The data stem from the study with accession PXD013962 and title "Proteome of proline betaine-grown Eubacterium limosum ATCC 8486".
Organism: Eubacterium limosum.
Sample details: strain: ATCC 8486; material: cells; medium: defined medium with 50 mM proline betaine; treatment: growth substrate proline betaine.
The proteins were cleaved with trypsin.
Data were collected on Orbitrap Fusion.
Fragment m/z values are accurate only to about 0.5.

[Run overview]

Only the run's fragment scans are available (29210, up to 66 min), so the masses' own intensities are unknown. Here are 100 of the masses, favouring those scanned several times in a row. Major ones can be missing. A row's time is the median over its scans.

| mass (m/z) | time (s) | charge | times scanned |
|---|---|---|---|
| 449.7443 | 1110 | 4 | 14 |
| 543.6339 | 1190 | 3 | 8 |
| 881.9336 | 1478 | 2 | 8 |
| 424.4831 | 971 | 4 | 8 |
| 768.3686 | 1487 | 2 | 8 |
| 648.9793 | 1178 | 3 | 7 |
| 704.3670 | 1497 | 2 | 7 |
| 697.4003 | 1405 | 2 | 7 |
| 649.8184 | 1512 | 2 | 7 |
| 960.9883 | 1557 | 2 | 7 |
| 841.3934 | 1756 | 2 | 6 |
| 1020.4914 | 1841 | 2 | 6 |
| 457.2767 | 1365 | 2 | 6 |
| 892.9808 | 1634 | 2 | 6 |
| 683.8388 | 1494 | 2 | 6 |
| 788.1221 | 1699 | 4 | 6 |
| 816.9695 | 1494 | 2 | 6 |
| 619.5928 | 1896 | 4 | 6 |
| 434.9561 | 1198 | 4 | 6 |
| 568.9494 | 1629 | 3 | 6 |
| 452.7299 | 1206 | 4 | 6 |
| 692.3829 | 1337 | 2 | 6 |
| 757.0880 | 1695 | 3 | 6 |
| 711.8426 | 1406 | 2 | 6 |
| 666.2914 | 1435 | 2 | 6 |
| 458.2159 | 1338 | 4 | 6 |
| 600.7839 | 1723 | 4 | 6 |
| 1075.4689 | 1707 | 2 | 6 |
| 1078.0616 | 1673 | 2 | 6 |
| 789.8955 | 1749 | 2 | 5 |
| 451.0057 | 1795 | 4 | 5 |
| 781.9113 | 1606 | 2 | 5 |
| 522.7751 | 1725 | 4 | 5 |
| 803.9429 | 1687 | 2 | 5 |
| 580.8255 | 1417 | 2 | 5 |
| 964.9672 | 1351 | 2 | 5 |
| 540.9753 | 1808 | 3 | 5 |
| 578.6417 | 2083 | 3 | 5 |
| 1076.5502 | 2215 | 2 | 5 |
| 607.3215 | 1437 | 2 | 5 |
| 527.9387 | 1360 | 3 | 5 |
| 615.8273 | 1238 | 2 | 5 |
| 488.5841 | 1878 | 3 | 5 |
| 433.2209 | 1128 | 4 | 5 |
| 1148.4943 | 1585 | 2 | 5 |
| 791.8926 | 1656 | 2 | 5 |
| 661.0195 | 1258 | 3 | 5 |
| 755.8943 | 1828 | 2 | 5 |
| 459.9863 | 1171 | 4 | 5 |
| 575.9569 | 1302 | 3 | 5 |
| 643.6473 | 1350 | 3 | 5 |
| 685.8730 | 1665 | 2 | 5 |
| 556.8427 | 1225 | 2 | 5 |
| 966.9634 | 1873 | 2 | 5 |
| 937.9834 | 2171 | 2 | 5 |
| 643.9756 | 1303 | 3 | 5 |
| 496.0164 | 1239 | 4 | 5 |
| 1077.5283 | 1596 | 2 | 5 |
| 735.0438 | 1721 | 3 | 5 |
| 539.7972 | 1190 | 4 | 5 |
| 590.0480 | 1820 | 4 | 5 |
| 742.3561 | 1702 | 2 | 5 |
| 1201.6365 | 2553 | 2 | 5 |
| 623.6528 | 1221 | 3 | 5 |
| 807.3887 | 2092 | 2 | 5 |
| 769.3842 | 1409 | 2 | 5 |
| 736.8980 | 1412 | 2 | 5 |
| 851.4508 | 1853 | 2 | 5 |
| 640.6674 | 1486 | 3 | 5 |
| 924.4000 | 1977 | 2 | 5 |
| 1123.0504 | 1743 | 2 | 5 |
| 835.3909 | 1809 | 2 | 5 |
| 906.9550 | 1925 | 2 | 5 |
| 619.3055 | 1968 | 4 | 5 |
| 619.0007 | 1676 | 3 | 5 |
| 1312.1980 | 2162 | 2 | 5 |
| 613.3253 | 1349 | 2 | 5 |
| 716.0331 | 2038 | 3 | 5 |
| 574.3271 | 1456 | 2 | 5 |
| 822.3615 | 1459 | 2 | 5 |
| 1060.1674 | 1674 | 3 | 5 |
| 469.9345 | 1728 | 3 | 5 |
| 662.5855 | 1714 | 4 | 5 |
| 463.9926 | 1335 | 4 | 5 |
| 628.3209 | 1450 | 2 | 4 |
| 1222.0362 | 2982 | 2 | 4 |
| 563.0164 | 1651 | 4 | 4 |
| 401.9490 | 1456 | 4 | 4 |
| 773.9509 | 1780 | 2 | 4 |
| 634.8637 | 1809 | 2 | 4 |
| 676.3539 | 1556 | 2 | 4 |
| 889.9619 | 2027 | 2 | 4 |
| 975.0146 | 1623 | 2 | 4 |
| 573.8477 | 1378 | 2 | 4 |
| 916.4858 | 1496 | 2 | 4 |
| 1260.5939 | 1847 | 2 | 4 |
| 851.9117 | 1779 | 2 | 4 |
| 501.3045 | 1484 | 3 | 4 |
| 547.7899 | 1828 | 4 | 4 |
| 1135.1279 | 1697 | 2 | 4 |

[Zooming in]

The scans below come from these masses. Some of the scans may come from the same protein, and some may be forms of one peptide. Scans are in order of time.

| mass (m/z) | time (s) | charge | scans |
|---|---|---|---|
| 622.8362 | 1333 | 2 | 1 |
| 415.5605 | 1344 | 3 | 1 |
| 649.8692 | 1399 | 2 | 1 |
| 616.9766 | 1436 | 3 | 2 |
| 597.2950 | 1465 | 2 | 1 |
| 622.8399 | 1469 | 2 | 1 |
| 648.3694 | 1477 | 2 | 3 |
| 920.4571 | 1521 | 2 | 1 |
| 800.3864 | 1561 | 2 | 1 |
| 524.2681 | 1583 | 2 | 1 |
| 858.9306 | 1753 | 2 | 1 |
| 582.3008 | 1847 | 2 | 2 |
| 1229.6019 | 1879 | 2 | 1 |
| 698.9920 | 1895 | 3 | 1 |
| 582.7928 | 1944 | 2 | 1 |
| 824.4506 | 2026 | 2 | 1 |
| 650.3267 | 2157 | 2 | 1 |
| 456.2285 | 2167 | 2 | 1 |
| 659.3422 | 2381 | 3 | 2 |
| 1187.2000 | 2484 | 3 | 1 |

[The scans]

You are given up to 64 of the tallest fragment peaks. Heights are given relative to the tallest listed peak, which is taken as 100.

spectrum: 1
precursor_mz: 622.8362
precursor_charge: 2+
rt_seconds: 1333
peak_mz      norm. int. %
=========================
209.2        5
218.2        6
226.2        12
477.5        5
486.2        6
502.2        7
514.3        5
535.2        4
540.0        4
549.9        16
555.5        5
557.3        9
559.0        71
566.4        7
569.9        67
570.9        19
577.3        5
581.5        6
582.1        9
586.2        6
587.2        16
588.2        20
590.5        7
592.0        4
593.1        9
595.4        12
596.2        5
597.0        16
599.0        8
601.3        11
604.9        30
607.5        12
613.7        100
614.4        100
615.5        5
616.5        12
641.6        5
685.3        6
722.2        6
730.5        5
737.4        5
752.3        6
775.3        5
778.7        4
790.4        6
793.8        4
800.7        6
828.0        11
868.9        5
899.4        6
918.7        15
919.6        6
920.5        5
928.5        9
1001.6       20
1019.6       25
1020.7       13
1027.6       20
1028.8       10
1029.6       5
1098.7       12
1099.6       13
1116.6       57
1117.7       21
Fragment ions:
y(2): 218.2
y(6): 790.4
y(8): 918.7
y(9): 1019.6
y(10): 1116.6
y(10)++: 559.0
b(2): 226.2
b(8): 928.5
b(9): 1027.6
b(10): 1098.7
y(9)-H2O: 1001.6
y(10)-NH3: 1099.6
b(2)-NH3: 209.2
a(7): 737.4
b(10)++ or y(10)-H2O++: 549.9
precursor-H2O++: 613.7
y(8) iso1: 919.6
y(9) iso1: 1020.7
b(9) iso1: 1028.8
y(10) iso1: 1117.7
What it could be:
1) KPTGAFYYVAK [99%]

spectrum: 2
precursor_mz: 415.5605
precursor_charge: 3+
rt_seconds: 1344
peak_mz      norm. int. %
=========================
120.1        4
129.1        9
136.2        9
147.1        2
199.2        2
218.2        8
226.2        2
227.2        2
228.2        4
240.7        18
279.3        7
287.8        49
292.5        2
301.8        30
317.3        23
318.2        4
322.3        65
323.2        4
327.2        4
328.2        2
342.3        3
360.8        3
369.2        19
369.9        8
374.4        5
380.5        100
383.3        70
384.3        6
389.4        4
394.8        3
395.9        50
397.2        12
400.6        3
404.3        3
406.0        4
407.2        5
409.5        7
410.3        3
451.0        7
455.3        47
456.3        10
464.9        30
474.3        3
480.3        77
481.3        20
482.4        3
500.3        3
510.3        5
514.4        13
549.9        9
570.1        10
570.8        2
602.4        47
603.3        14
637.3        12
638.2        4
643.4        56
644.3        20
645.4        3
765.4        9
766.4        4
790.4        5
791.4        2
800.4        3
The same neutral mass as scan 1, in a different charge state and at about the same time. The peaks in common include scan 1's b(2), y(2) and y(6).
Fragment ions:
y(1): 147.1
y(2): 218.2
y(3): 317.3
y(4): 480.3
y(4)++: 240.7
y(5): 643.4
y(5)++: 322.3
y(6): 790.4
y(6)++: 395.9
y(9)++: 510.3
b(2): 226.2
b(3): 327.2
b(5): 455.3
b(5)++: 228.2
b(6): 602.4
b(6)++: 301.8
b(7): 765.4
b(7)++: 383.3
b(8)++: 464.9
b(9)++: 514.4
y(1)-H2O: 129.1
b(10)++ or y(10)-H2O++: 549.9
immonium F: 120.1
immonium Y: 136.2
b(5) iso1: 456.3
y(4) iso1: 481.3
b(6) iso1: 603.3
y(5) iso1: 644.3
b(7) iso1: 766.4
y(6) iso1: 791.4
What it could be:
1) KPTGAFYYVAK [99%]

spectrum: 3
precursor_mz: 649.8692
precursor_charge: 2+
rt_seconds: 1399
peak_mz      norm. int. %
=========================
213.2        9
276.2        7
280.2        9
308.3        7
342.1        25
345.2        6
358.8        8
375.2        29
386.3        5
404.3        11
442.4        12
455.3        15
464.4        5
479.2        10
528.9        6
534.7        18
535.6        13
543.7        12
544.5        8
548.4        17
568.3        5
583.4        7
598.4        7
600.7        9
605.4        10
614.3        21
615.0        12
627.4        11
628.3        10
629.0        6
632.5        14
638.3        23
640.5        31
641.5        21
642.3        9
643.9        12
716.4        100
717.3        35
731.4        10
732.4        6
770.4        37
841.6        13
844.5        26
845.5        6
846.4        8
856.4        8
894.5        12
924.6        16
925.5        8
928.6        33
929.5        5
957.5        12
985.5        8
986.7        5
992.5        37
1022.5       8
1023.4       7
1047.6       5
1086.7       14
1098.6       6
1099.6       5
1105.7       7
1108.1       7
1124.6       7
Fragment ions:
y(3): 375.2
y(6): 716.4
y(6)++: 358.8
y(7): 844.5
y(8): 957.5
y(9): 1086.7
y(9)++: 543.7
b(2): 213.2
b(4): 455.3
b(5): 583.4
b(8): 924.6
b(10): 1124.6
precursor-H2O++: 640.5
y(6) iso1: 717.3
y(7) iso1: 845.5
b(8) iso1: 925.5
What it could be:
1) VIELKPEDSIR [99%]

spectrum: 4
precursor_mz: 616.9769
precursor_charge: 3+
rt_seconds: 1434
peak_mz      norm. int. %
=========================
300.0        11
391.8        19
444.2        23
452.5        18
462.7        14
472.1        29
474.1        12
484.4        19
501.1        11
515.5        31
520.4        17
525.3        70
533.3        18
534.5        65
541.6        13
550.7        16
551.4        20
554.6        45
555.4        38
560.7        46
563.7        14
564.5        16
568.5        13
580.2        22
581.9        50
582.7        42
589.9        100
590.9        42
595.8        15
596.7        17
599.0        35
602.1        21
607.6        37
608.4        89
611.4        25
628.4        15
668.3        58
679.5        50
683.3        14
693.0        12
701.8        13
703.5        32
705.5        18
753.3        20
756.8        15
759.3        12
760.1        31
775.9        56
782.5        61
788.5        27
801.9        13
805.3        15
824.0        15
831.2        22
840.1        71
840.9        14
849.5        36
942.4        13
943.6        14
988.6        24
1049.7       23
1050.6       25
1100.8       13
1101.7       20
Fragment ions:
y(4): 444.2
y(5): 515.5
y(6): 628.4
y(8): 782.5
y(8)++: 391.8
y(9): 942.4
y(9)++: 472.1
y(13)++: 701.8
y(14)++: 775.9
y(15)++: 840.1
y(15)+++: 560.7
b(3): 300.0
b(9)++: 534.5
b(12)++: 668.3
b(13)++: 703.5
b(14)++: 760.1
b(15)++: 788.5
What it could be:
1) AVEFHGHEC(+57.02)PGLAIGVR [99%]

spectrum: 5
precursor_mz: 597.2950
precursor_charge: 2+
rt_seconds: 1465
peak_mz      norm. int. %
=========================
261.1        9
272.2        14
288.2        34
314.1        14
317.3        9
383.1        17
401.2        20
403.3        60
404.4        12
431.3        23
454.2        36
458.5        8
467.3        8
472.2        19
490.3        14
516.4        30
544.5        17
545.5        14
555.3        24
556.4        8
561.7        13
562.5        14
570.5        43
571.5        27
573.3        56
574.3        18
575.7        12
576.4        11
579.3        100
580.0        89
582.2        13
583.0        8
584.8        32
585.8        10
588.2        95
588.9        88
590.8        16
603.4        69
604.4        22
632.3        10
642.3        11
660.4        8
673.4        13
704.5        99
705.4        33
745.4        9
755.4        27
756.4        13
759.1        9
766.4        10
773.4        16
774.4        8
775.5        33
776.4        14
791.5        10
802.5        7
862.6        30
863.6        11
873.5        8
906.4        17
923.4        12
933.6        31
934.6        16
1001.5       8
Fragment ions:
y(2): 288.2
y(3): 403.3
y(4): 516.4
y(5): 603.4
y(6): 704.5
y(7): 775.5
y(8): 862.6
y(9): 933.6
b(2): 261.1
b(5): 490.3
b(8): 791.5
b(9): 906.4
b(3)-H2O: 314.1
b(4)-H2O: 401.2
b(5)-H2O: 472.2
b(6)-H2O: 573.3
b(7)-H2O: 660.4
b(8)-H2O: 773.4
b(10)-H2O: 1001.5
precursor-H2O++: 588.2
y(3) iso1: 404.4
b(6)-H2O iso1: 574.3
y(5) iso1: 604.4
y(6) iso1: 705.4
y(7) iso1: 776.4
y(8) iso1: 863.6
y(9) iso1: 934.6
What it could be:
1) EMASATSIDLR [99%]

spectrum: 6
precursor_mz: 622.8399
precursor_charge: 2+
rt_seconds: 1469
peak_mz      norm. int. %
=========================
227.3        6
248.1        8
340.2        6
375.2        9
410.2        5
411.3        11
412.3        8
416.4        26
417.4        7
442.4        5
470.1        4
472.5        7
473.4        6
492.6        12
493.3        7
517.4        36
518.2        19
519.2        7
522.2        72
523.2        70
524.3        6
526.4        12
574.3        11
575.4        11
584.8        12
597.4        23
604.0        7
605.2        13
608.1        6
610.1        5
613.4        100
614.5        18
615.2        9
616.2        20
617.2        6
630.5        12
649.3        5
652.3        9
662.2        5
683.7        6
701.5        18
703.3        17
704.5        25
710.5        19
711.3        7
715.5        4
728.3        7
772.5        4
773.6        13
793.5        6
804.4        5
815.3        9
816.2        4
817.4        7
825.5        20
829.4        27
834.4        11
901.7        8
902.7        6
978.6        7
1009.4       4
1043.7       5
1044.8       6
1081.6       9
Fragment ions:
y(2): 248.1
y(4): 416.4
y(5): 517.4
y(6): 630.5
y(7): 701.5
y(8): 772.5
y(9): 901.7
b(6): 615.2
b(7): 728.3
b(8): 829.4
b(5)-H2O: 526.4
b(7)-H2O: 710.5
y(4) iso1: 417.4
b(7)-H2O iso1: 711.3
What it could be:
1) ETIEAAITPATK [99%]

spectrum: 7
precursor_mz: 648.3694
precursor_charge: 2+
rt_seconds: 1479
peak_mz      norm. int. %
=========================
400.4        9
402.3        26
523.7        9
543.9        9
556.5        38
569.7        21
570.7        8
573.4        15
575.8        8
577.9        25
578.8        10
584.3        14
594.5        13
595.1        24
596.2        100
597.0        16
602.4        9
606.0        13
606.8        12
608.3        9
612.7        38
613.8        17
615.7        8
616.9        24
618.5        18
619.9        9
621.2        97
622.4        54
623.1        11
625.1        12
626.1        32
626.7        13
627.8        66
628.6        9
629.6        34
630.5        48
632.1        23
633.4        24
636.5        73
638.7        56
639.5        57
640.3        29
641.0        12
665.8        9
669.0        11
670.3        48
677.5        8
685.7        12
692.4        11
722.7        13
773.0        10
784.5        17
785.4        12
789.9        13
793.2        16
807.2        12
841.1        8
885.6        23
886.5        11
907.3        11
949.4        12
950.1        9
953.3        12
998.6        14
Fragment ions:
y(4): 402.3
y(6): 573.4
y(7): 670.3
y(8): 784.5
y(9): 885.6
y(10): 998.6
y(11)++: 556.5
precursor-H2O++: 639.5
y(9) iso1: 886.5
What it could be:
1) AILITNPGNPTGK [99%]

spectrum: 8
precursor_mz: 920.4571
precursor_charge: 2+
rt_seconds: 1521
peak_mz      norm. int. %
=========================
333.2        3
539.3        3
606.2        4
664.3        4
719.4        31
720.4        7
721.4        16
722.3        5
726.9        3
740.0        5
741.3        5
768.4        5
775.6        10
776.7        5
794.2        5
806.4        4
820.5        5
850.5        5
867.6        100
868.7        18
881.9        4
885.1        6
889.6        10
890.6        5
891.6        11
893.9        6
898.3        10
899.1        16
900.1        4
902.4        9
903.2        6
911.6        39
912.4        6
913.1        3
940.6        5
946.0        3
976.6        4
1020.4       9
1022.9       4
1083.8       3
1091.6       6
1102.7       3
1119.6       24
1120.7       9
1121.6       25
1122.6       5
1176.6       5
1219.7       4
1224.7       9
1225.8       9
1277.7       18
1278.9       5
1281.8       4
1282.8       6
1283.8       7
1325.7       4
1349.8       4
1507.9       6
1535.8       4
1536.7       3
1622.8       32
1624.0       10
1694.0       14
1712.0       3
Fragment ions:
y(3): 333.2
y(6): 664.3
y(7): 721.4
y(8): 820.5
y(11): 1121.6
y(13): 1349.8
b(6): 719.4
b(7): 806.4
b(9): 1020.4
b(10): 1119.6
b(11): 1176.6
b(12): 1277.7
b(14): 1507.9
b(15): 1622.8
b(16): 1694.0
y(12)-NH3: 1219.7
b(8)-NH3: 902.4
b(10)-NH3: 1102.7
a(8): 891.6
a(10): 1091.6
precursor-H2O++: 911.6
b(6) iso1: 720.4
y(7) iso1: 722.3
b(8)-NH3 iso1: 903.2
b(10) iso1: 1120.7
y(11) iso1: 1122.6
b(15) iso1: 1624.0
What it could be:
1) RGYNIDSLTVGTTEDAK [99%]

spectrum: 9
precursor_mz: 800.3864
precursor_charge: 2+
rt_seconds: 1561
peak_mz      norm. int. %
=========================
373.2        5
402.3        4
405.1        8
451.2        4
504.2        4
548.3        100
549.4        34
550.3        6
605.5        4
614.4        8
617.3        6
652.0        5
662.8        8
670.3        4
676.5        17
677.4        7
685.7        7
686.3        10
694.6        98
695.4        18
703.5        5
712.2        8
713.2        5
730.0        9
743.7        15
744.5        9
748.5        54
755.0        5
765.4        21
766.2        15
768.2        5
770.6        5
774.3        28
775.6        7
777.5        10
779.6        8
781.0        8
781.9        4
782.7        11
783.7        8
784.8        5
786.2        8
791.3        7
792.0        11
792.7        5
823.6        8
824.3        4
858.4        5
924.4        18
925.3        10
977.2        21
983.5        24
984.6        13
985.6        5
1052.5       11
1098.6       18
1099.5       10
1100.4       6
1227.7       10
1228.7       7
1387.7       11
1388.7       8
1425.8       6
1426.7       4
Fragment ions:
y(3): 451.2
y(4): 548.3
y(5): 676.5
y(6): 823.6
y(7): 983.5
y(8): 1098.6
y(9): 1227.7
y(9)++: 614.4
y(10): 1387.7
y(10)++: 694.6
y(11)++: 743.7
b(3): 373.2
b(5): 617.3
b(6): 777.5
b(7): 924.4
b(8): 1052.5
b(11): 1425.8
y(4) iso1: 549.4
y(5) iso1: 677.4
b(7) iso1: 925.3
y(7) iso1: 984.6
y(8) iso1: 1099.5
y(9) iso1: 1228.7
y(10) iso1: 1388.7
b(11) iso1: 1426.7
What it could be:
1) IVC(+57.02)EDC(+57.02)FKPYIR [99%]

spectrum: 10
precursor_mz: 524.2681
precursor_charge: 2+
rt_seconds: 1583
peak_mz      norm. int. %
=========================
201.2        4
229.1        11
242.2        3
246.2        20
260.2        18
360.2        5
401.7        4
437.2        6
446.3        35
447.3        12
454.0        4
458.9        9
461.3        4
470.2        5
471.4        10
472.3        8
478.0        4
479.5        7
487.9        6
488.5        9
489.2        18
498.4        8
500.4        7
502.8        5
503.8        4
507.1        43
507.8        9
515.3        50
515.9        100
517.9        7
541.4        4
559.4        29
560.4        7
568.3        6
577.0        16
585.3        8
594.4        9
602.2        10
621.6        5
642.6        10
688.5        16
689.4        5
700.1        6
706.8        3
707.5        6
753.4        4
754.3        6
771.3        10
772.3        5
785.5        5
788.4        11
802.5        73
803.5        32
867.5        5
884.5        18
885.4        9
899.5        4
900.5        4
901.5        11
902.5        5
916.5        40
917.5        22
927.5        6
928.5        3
Fragment ions:
y(2): 260.2
y(3): 446.3
y(4): 559.4
y(5): 688.5
y(6): 802.5
y(7): 916.5
y(7)++: 458.9
b(2): 246.2
b(3): 360.2
b(4): 489.2
b(5): 602.2
b(6): 788.4
b(7): 901.5
y(2)-H2O: 242.2
y(4)-H2O: 541.4
y(6)-NH3: 785.5
y(7)-NH3: 899.5
b(2)-NH3: 229.1
b(5)-NH3: 585.3
b(6)-NH3: 771.3
b(7)-NH3: 884.5
a(4): 461.3
precursor-H2O++: 515.3
y(3) iso1: 447.3
y(4) iso1: 560.4
y(5) iso1: 689.4
b(6)-NH3 iso1: 772.3
y(6) iso1: 803.5
b(7)-NH3 iso1: 885.4
b(7) iso1: 902.5
y(7) iso1: 917.5
What it could be:
1) MNNELWIK [99%]

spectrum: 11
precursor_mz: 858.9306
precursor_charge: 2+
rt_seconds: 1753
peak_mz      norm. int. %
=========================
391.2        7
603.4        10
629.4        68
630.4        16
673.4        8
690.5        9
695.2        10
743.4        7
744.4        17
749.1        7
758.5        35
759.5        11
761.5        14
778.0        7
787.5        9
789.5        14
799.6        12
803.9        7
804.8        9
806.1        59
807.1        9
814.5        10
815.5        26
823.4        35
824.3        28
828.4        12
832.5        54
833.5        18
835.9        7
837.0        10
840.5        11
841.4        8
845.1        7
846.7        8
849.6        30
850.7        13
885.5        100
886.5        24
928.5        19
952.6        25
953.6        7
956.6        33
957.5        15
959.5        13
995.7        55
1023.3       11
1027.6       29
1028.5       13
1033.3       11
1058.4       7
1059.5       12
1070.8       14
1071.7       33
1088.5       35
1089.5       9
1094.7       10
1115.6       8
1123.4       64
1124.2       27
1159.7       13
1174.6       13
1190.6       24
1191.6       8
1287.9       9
Fragment ions:
y(8): 885.5
y(9): 956.6
y(10): 1027.6
y(11): 1190.6
b(6): 690.5
b(7): 761.5
b(8): 832.5
b(11): 1115.6
b(6)-NH3: 673.4
b(7)-H2O: 743.4
b(7)-NH3: 744.4
b(8)-H2O: 814.5
b(8)-NH3: 815.5
b(8) iso1: 833.5
y(8) iso1: 886.5
y(9) iso1: 957.5
y(10) iso1: 1028.5
y(11) iso1: 1191.6
What it could be:
1) ENVLAYAAPEGENALR [90%]

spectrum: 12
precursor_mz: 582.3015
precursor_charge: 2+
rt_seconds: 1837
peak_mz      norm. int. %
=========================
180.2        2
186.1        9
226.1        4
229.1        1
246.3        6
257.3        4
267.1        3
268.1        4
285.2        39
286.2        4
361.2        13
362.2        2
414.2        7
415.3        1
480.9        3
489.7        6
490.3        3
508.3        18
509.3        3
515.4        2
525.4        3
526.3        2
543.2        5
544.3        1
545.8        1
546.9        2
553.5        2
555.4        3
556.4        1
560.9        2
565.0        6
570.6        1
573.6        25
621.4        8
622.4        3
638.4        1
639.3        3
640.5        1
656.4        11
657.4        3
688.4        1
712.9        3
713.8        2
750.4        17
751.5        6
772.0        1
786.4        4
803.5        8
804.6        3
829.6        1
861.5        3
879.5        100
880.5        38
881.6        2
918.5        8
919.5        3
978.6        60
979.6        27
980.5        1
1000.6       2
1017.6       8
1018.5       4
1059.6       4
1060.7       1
Fragment ions:
y(2): 246.3
y(3): 361.2
y(4): 508.3
y(5): 621.4
y(6): 750.4
y(7): 879.5
y(8): 978.6
y(8)++: 489.7
b(2): 186.1
b(3): 285.2
b(4): 414.2
b(5): 543.2
b(6): 656.4
b(7): 803.5
b(8): 918.5
b(9): 1017.6
y(4)-H2O: 490.3
y(7)-H2O: 861.5
b(3)-H2O: 267.1
b(3)-NH3: 268.1
b(6)-H2O: 638.4
b(6)-NH3: 639.3
b(7)-NH3: 786.4
b(9)-NH3: 1000.6
a(3): 257.3
precursor-H2O++: 573.6
y(3) iso1: 362.2
b(4) iso1: 415.3
y(4) iso1: 509.3
b(5) iso1: 544.3
y(5) iso1: 622.4
b(6)-NH3 iso1: 640.5
b(6) iso1: 657.4
y(6) iso1: 751.5
b(7) iso1: 804.6
y(7) iso1: 880.5
b(8) iso1: 919.5
y(8) iso1: 979.6
b(9) iso1: 1018.5
What it could be:
1) NAVEEIFDVK [99%]

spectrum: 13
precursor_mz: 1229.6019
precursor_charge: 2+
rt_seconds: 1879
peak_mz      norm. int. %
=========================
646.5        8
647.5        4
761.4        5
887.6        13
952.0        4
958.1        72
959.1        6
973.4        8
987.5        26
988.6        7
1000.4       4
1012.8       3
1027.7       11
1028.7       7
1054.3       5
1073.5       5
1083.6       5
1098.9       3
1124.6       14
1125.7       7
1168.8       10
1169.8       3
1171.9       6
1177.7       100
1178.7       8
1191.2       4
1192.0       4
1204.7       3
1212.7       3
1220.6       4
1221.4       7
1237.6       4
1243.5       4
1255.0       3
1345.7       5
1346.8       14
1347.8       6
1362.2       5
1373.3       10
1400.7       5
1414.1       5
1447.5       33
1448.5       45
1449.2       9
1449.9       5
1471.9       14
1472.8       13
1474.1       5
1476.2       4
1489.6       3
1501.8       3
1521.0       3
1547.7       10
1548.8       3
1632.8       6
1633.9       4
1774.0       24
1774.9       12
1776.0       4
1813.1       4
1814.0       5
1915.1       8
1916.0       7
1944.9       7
Fragment ions:
y(6): 646.5
y(7): 761.4
y(9): 987.5
y(10): 1124.6
y(11): 1237.6
y(12): 1400.7
y(13): 1547.7
y(17): 1944.9
b(13): 1471.9
b(16): 1813.1
b(11)-NH3: 1204.7
y(6) iso1: 647.5
y(9) iso1: 988.6
y(10) iso1: 1125.7
b(13) iso1: 1472.8
y(13) iso1: 1548.8
What it could be:
1) TVLLSPANDFYIHPEDGADEVR [99%]

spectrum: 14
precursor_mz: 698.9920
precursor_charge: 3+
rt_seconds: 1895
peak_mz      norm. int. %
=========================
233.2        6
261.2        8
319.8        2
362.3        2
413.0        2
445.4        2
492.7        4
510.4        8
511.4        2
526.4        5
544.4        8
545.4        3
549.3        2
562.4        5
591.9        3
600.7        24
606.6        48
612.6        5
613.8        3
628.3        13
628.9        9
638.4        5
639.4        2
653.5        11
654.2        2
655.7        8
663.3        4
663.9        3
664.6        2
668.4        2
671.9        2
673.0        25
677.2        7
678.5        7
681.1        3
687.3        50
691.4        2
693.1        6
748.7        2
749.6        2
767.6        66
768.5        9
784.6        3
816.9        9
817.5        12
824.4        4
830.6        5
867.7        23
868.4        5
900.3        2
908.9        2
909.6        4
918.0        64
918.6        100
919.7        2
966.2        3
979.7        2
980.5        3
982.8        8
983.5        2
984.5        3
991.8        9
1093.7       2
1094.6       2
Fragment ions:
y(4): 510.4
y(6): 638.4
y(8): 824.4
y(9): 984.5
y(9)++: 492.7
y(10)++: 549.3
y(14)++: 816.9
y(15)++: 867.7
y(16)++: 918.0
y(17)++: 991.8
b(2): 261.2
b(3): 362.3
b(5): 562.4
y(16)-H2O+++: 606.6
y(17)-H2O++: 982.8
b(4)-H2O: 445.4
b(5)-H2O: 544.4
b(8)-H2O: 980.5
b(9)-H2O: 1093.7
a(2): 233.2
y(13)++ or y(7): 767.6
y(4) iso1: 511.4
b(5)-H2O iso1: 545.4
y(6) iso1: 639.4
b(9)-H2O iso1: 1094.6
What it could be:
1) LFTTVFC(+57.02)ELC(+57.02)GEGAPEHK [50%]
2) IFTTVFC(+57.02)ELC(+57.02)GEGAPEHK [50%]
Mass alone cannot separate the I and L versions.

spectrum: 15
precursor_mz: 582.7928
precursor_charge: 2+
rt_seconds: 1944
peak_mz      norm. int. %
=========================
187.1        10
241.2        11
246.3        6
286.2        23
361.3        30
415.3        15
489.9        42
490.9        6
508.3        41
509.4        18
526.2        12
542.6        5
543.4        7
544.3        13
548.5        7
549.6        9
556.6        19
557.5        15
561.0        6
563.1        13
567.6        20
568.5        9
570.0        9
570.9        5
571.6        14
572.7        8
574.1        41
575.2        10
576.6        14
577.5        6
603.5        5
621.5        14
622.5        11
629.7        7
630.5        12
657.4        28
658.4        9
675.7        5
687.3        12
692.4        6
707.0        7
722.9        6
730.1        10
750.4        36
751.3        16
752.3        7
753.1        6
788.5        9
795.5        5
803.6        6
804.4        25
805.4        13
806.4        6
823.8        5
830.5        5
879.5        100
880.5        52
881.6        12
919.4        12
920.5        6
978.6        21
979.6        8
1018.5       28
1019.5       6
Against scan 12, the neutral mass is about 0.98 Da heavier. Shared peaks include scan 12's y(2), y(3), y(4), y(5), y(6), y(7), y(8) and y(8)++.
Fragment ions:
y(2): 246.3
y(3): 361.3
y(4): 508.3
y(5): 621.5
y(6): 750.4
y(7): 879.5
y(8): 978.6
y(8)++: 489.9
b(2): 187.1
b(3): 286.2
b(4): 415.3
b(5): 544.3
b(6): 657.4
b(7): 804.4
b(8): 919.4
b(9): 1018.5
y(5)-H2O: 603.5
b(5)-H2O: 526.2
precursor-H2O++: 574.1
y(4) iso1: 509.4
b(6) iso1: 658.4
y(6) iso1: 751.3
b(7) iso1: 805.4
y(7) iso1: 880.5
b(8) iso1: 920.5
y(8) iso1: 979.6
b(9) iso1: 1019.5
What it could be:
1) N(+0.98)AVEEIFDVK [99%]

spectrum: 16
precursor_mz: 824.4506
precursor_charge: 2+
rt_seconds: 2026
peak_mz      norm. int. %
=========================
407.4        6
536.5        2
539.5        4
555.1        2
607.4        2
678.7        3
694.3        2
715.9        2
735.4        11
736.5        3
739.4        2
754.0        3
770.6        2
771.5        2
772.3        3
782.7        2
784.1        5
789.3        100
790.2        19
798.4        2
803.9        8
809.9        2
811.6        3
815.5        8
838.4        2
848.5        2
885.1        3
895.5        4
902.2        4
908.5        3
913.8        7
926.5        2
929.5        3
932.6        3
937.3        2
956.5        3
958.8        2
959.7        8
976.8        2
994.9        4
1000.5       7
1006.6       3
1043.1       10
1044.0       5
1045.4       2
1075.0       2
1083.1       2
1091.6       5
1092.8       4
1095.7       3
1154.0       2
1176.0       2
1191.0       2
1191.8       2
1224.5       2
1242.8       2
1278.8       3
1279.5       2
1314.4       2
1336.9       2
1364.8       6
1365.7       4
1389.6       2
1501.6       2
Fragment ions:
y(3): 407.4
y(4): 536.5
y(5): 607.4
y(7): 735.4
y(8): 848.5
y(10): 1091.6
y(13): 1364.8
b(9): 913.8
y(9)-NH3: 959.7
b(6)-H2O: 539.5
b(9)-H2O: 895.5
b(12)-NH3: 1095.7
b(14)-H2O: 1336.9
precursor-H2O++: 815.5
y(7) iso1: 736.5
y(10) iso1: 1092.8
y(13) iso1: 1365.7
What it could be:
1) LAVSSVDQLGAAELFK [99%]

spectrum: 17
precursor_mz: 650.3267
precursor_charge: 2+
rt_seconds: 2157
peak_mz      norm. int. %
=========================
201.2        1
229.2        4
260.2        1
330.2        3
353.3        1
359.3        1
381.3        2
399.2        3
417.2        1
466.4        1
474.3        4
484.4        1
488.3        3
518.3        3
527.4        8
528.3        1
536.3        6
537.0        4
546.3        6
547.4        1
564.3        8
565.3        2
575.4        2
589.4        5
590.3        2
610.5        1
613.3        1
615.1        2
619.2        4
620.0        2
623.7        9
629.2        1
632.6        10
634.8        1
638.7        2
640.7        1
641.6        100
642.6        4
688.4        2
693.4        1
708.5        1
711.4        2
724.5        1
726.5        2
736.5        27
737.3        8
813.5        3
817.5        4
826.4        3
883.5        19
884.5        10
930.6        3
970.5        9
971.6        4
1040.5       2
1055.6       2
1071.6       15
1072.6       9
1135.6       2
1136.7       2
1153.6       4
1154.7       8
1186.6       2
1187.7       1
Fragment ions:
y(3): 359.3
y(4): 474.3
y(5): 589.4
y(6): 736.5
y(7): 883.5
y(8): 970.5
y(9): 1071.6
b(2): 229.2
b(3): 330.2
b(5): 564.3
b(6): 711.4
b(7): 826.4
b(9): 1040.5
b(10): 1153.6
y(9)-H2O++: 527.4
b(4)-H2O: 399.2
b(5)-H2O: 546.3
precursor-H2O++: 641.6
b(5)-H2O iso1: 547.4
b(5) iso1: 565.3
y(5) iso1: 590.3
y(6) iso1: 737.3
y(7) iso1: 884.5
y(8) iso1: 971.6
y(9) iso1: 1072.6
What it could be:
1) LDTSFFDDVLK [99%]

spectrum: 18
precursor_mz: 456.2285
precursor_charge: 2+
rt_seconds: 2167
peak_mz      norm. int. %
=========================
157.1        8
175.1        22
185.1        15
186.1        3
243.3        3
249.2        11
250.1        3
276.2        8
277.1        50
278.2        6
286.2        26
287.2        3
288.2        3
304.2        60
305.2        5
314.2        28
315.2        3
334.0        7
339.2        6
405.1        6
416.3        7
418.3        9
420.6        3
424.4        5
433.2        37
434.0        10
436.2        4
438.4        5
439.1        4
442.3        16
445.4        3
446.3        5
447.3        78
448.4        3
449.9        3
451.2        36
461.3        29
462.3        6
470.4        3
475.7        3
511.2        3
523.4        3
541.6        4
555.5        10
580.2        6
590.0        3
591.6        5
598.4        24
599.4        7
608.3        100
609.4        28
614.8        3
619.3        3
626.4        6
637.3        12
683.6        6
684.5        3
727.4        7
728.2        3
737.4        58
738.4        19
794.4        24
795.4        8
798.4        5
Fragment ions:
y(2): 175.1
y(3): 304.2
y(4): 451.2
y(5): 598.4
y(6): 727.4
b(2): 185.1
b(3): 314.2
b(4): 461.3
b(5): 608.3
b(6): 737.4
b(7): 794.4
a(3) or y(3)-H2O: 286.2
precursor-H2O++: 447.3
b(4) iso1: 462.3
y(5) iso1: 599.4
b(5) iso1: 609.4
y(6) iso1: 728.2
b(6) iso1: 738.4
b(7) iso1: 795.4
What it could be:
1) AIEFFEGV [99%]

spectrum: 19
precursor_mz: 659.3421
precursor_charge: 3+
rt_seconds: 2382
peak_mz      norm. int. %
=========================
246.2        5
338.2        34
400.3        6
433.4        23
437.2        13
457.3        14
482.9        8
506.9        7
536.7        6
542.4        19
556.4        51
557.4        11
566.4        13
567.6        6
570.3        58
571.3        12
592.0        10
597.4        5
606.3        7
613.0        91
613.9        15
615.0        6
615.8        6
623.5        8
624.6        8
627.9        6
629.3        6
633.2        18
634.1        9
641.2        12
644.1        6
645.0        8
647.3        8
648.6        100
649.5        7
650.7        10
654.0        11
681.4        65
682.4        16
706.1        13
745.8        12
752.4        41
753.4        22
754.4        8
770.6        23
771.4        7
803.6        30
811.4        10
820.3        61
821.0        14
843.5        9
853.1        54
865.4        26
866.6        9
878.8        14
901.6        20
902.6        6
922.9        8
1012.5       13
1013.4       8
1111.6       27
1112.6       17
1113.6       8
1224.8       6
Fragment ions:
y(2): 338.2
y(3): 437.2
y(4): 566.4
y(5): 681.4
y(6): 752.4
y(7): 865.4
y(7)++: 433.4
y(8)++: 482.9
b(9): 1012.5
b(9)++: 506.9
b(10): 1111.6
b(10)++: 556.4
b(11): 1224.8
b(11)++: 613.0
b(12)++: 648.6
b(13)++: 706.1
b(14)++: 770.6
b(15)++: 820.3
b(16)++: 901.6
y(5) iso1: 682.4
y(6) iso1: 753.4
y(7) iso1: 866.6
b(9) iso1: 1013.4
b(10) iso1: 1112.6
What it could be:
1) DIALAHDLYVIADEVYR [99%]

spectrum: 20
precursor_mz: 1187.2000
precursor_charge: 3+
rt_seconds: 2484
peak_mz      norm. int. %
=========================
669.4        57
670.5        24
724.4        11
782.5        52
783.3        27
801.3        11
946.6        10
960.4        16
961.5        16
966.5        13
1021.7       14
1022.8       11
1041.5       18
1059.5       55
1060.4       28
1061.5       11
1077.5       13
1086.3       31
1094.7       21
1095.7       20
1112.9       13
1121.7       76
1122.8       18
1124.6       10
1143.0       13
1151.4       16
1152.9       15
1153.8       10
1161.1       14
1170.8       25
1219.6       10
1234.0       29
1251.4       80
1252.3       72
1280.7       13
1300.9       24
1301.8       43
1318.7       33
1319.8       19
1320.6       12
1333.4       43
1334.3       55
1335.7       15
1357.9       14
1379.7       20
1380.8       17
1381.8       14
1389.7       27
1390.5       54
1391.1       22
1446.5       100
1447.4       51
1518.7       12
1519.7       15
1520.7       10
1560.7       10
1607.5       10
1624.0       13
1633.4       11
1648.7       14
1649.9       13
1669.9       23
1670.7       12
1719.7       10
Fragment ions:
y(6): 669.4
y(7): 782.5
y(9): 966.5
y(10): 1094.7
y(13): 1379.7
y(19)++: 1021.7
y(20)++: 1086.3
y(21)++: 1121.7
y(23)++: 1251.4
y(24)++: 1300.9
b(9): 960.4
b(10): 1059.5
b(11): 1219.6
b(12): 1318.7
b(14): 1518.7
b(23)++: 1234.0
b(25)++: 1333.4
b(27)++: 1446.5
b(31)-H2O++: 1669.9
b(19)++ or b(10)-H2O: 1041.5
b(13) or b(26)++: 1389.7
y(6) iso1: 670.5
y(7) iso1: 783.3
b(10) iso1: 1060.4
b(12) iso1: 1319.8
y(13) iso1: 1380.8
What it could be:
1) IGSSEDEEIVC(+57.02)VAENDSC(+57.02)SVDAVQALLGC(+57.02)TFGK [90%]

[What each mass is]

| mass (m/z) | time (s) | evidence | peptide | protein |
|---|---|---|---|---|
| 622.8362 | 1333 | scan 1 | KPTGAFYYVAK | Aminotransferase (A0ABT5UWU0) |
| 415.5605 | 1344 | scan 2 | KPTGAFYYVAK | Aminotransferase (A0ABT5UWU0) |
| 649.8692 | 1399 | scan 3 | VIELKPEDSIR | ilvN |
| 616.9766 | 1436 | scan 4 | AVEFHGHEC(+57.02)PGLAIGVR | Formylmethanofuran dehydrogenase (A0AAC9QXA2) |
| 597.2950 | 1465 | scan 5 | EMASATSIDLR | Aminotransferase (A0ABT5UWU0) |
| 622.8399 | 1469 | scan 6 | ETIEAAITPATK | Aminotransferase (A0ABT5UWU0) |
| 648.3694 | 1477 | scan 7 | AILITNPGNPTGK | Aminotransferase (A0ABT5UWU0) |
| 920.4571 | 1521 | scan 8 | RGYNIDSLTVGTTEDAK | ilvN |
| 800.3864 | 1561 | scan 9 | IVC(+57.02)EDC(+57.02)FKPYIR | Formylmethanofuran dehydrogenase (A0AAC9QXA2) |
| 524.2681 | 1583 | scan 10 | MNNELWIK | Formylmethanofuran dehydrogenase (A0AAC9QXA2) |
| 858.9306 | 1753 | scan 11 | ENVLAYAAPEGENALR | Aminotransferase (A0ABT5UWU0) |
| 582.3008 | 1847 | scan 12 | NAVEEIFDVK | rplW |
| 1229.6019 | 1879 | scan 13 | TVLLSPANDFYIHPEDGADEVR | Aminotransferase (A0ABT5UWU0) |
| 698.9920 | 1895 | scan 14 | LFTTVFC(+57.02)ELC(+57.02)GEGAPEHK (I or L uncertain) | Formylmethanofuran dehydrogenase (A0AAC9QXA2) |
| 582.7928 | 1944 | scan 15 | N(+0.98)AVEEIFDVK | rplW |
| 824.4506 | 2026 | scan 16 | LAVSSVDQLGAAELFK | Aminotransferase (A0ABT5UWU0) |
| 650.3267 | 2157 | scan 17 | LDTSFFDDVLK | Aminotransferase (A0ABT5UWU0) |
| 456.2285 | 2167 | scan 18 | AIEFFEGV | rplW |
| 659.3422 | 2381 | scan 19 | DIALAHDLYVIADEVYR | Aminotransferase (A0ABT5UWU0) |
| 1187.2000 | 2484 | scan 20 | IGSSEDEEIVC(+57.02)VAENDSC(+57.02)SVDAVQALLGC(+57.02)TFGK | Formylmethanofuran dehydrogenase (A0AAC9QXA2) |

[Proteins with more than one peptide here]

- Scans 1, 2, 5, 6, 7, 11, 13, 16, 17 and 19: 9 peptides of Aminotransferase (PTZ04_19405, A0ABT5UWU0). These scans cover residues 57-72, 127-137, 153-177, 189-205, 266-292, 315-325 and 348-369 of its 402 residues.
- Scans 3 and 8: 2 peptides of Acetolactate synthase small subunit (ilvN, A0AAC9QUD6). These scans cover residues 27-43 and 74-84 of its 162 residues.
- Scans 4, 9, 10, 14 and 20: 5 peptides of Formylmethanofuran dehydrogenase (B2M23_17985, A0AAC9QXA2). These scans cover residues 1-25, 36-68, 137-154 and 162-173 of its 175 residues.
- Scans 12, 15 and 18: 2 peptides of Large ribosomal subunit protein uL23 (rplW, A0A0U3FNA4). These scans cover residues 41-50 and 89-96 of its 96 residues.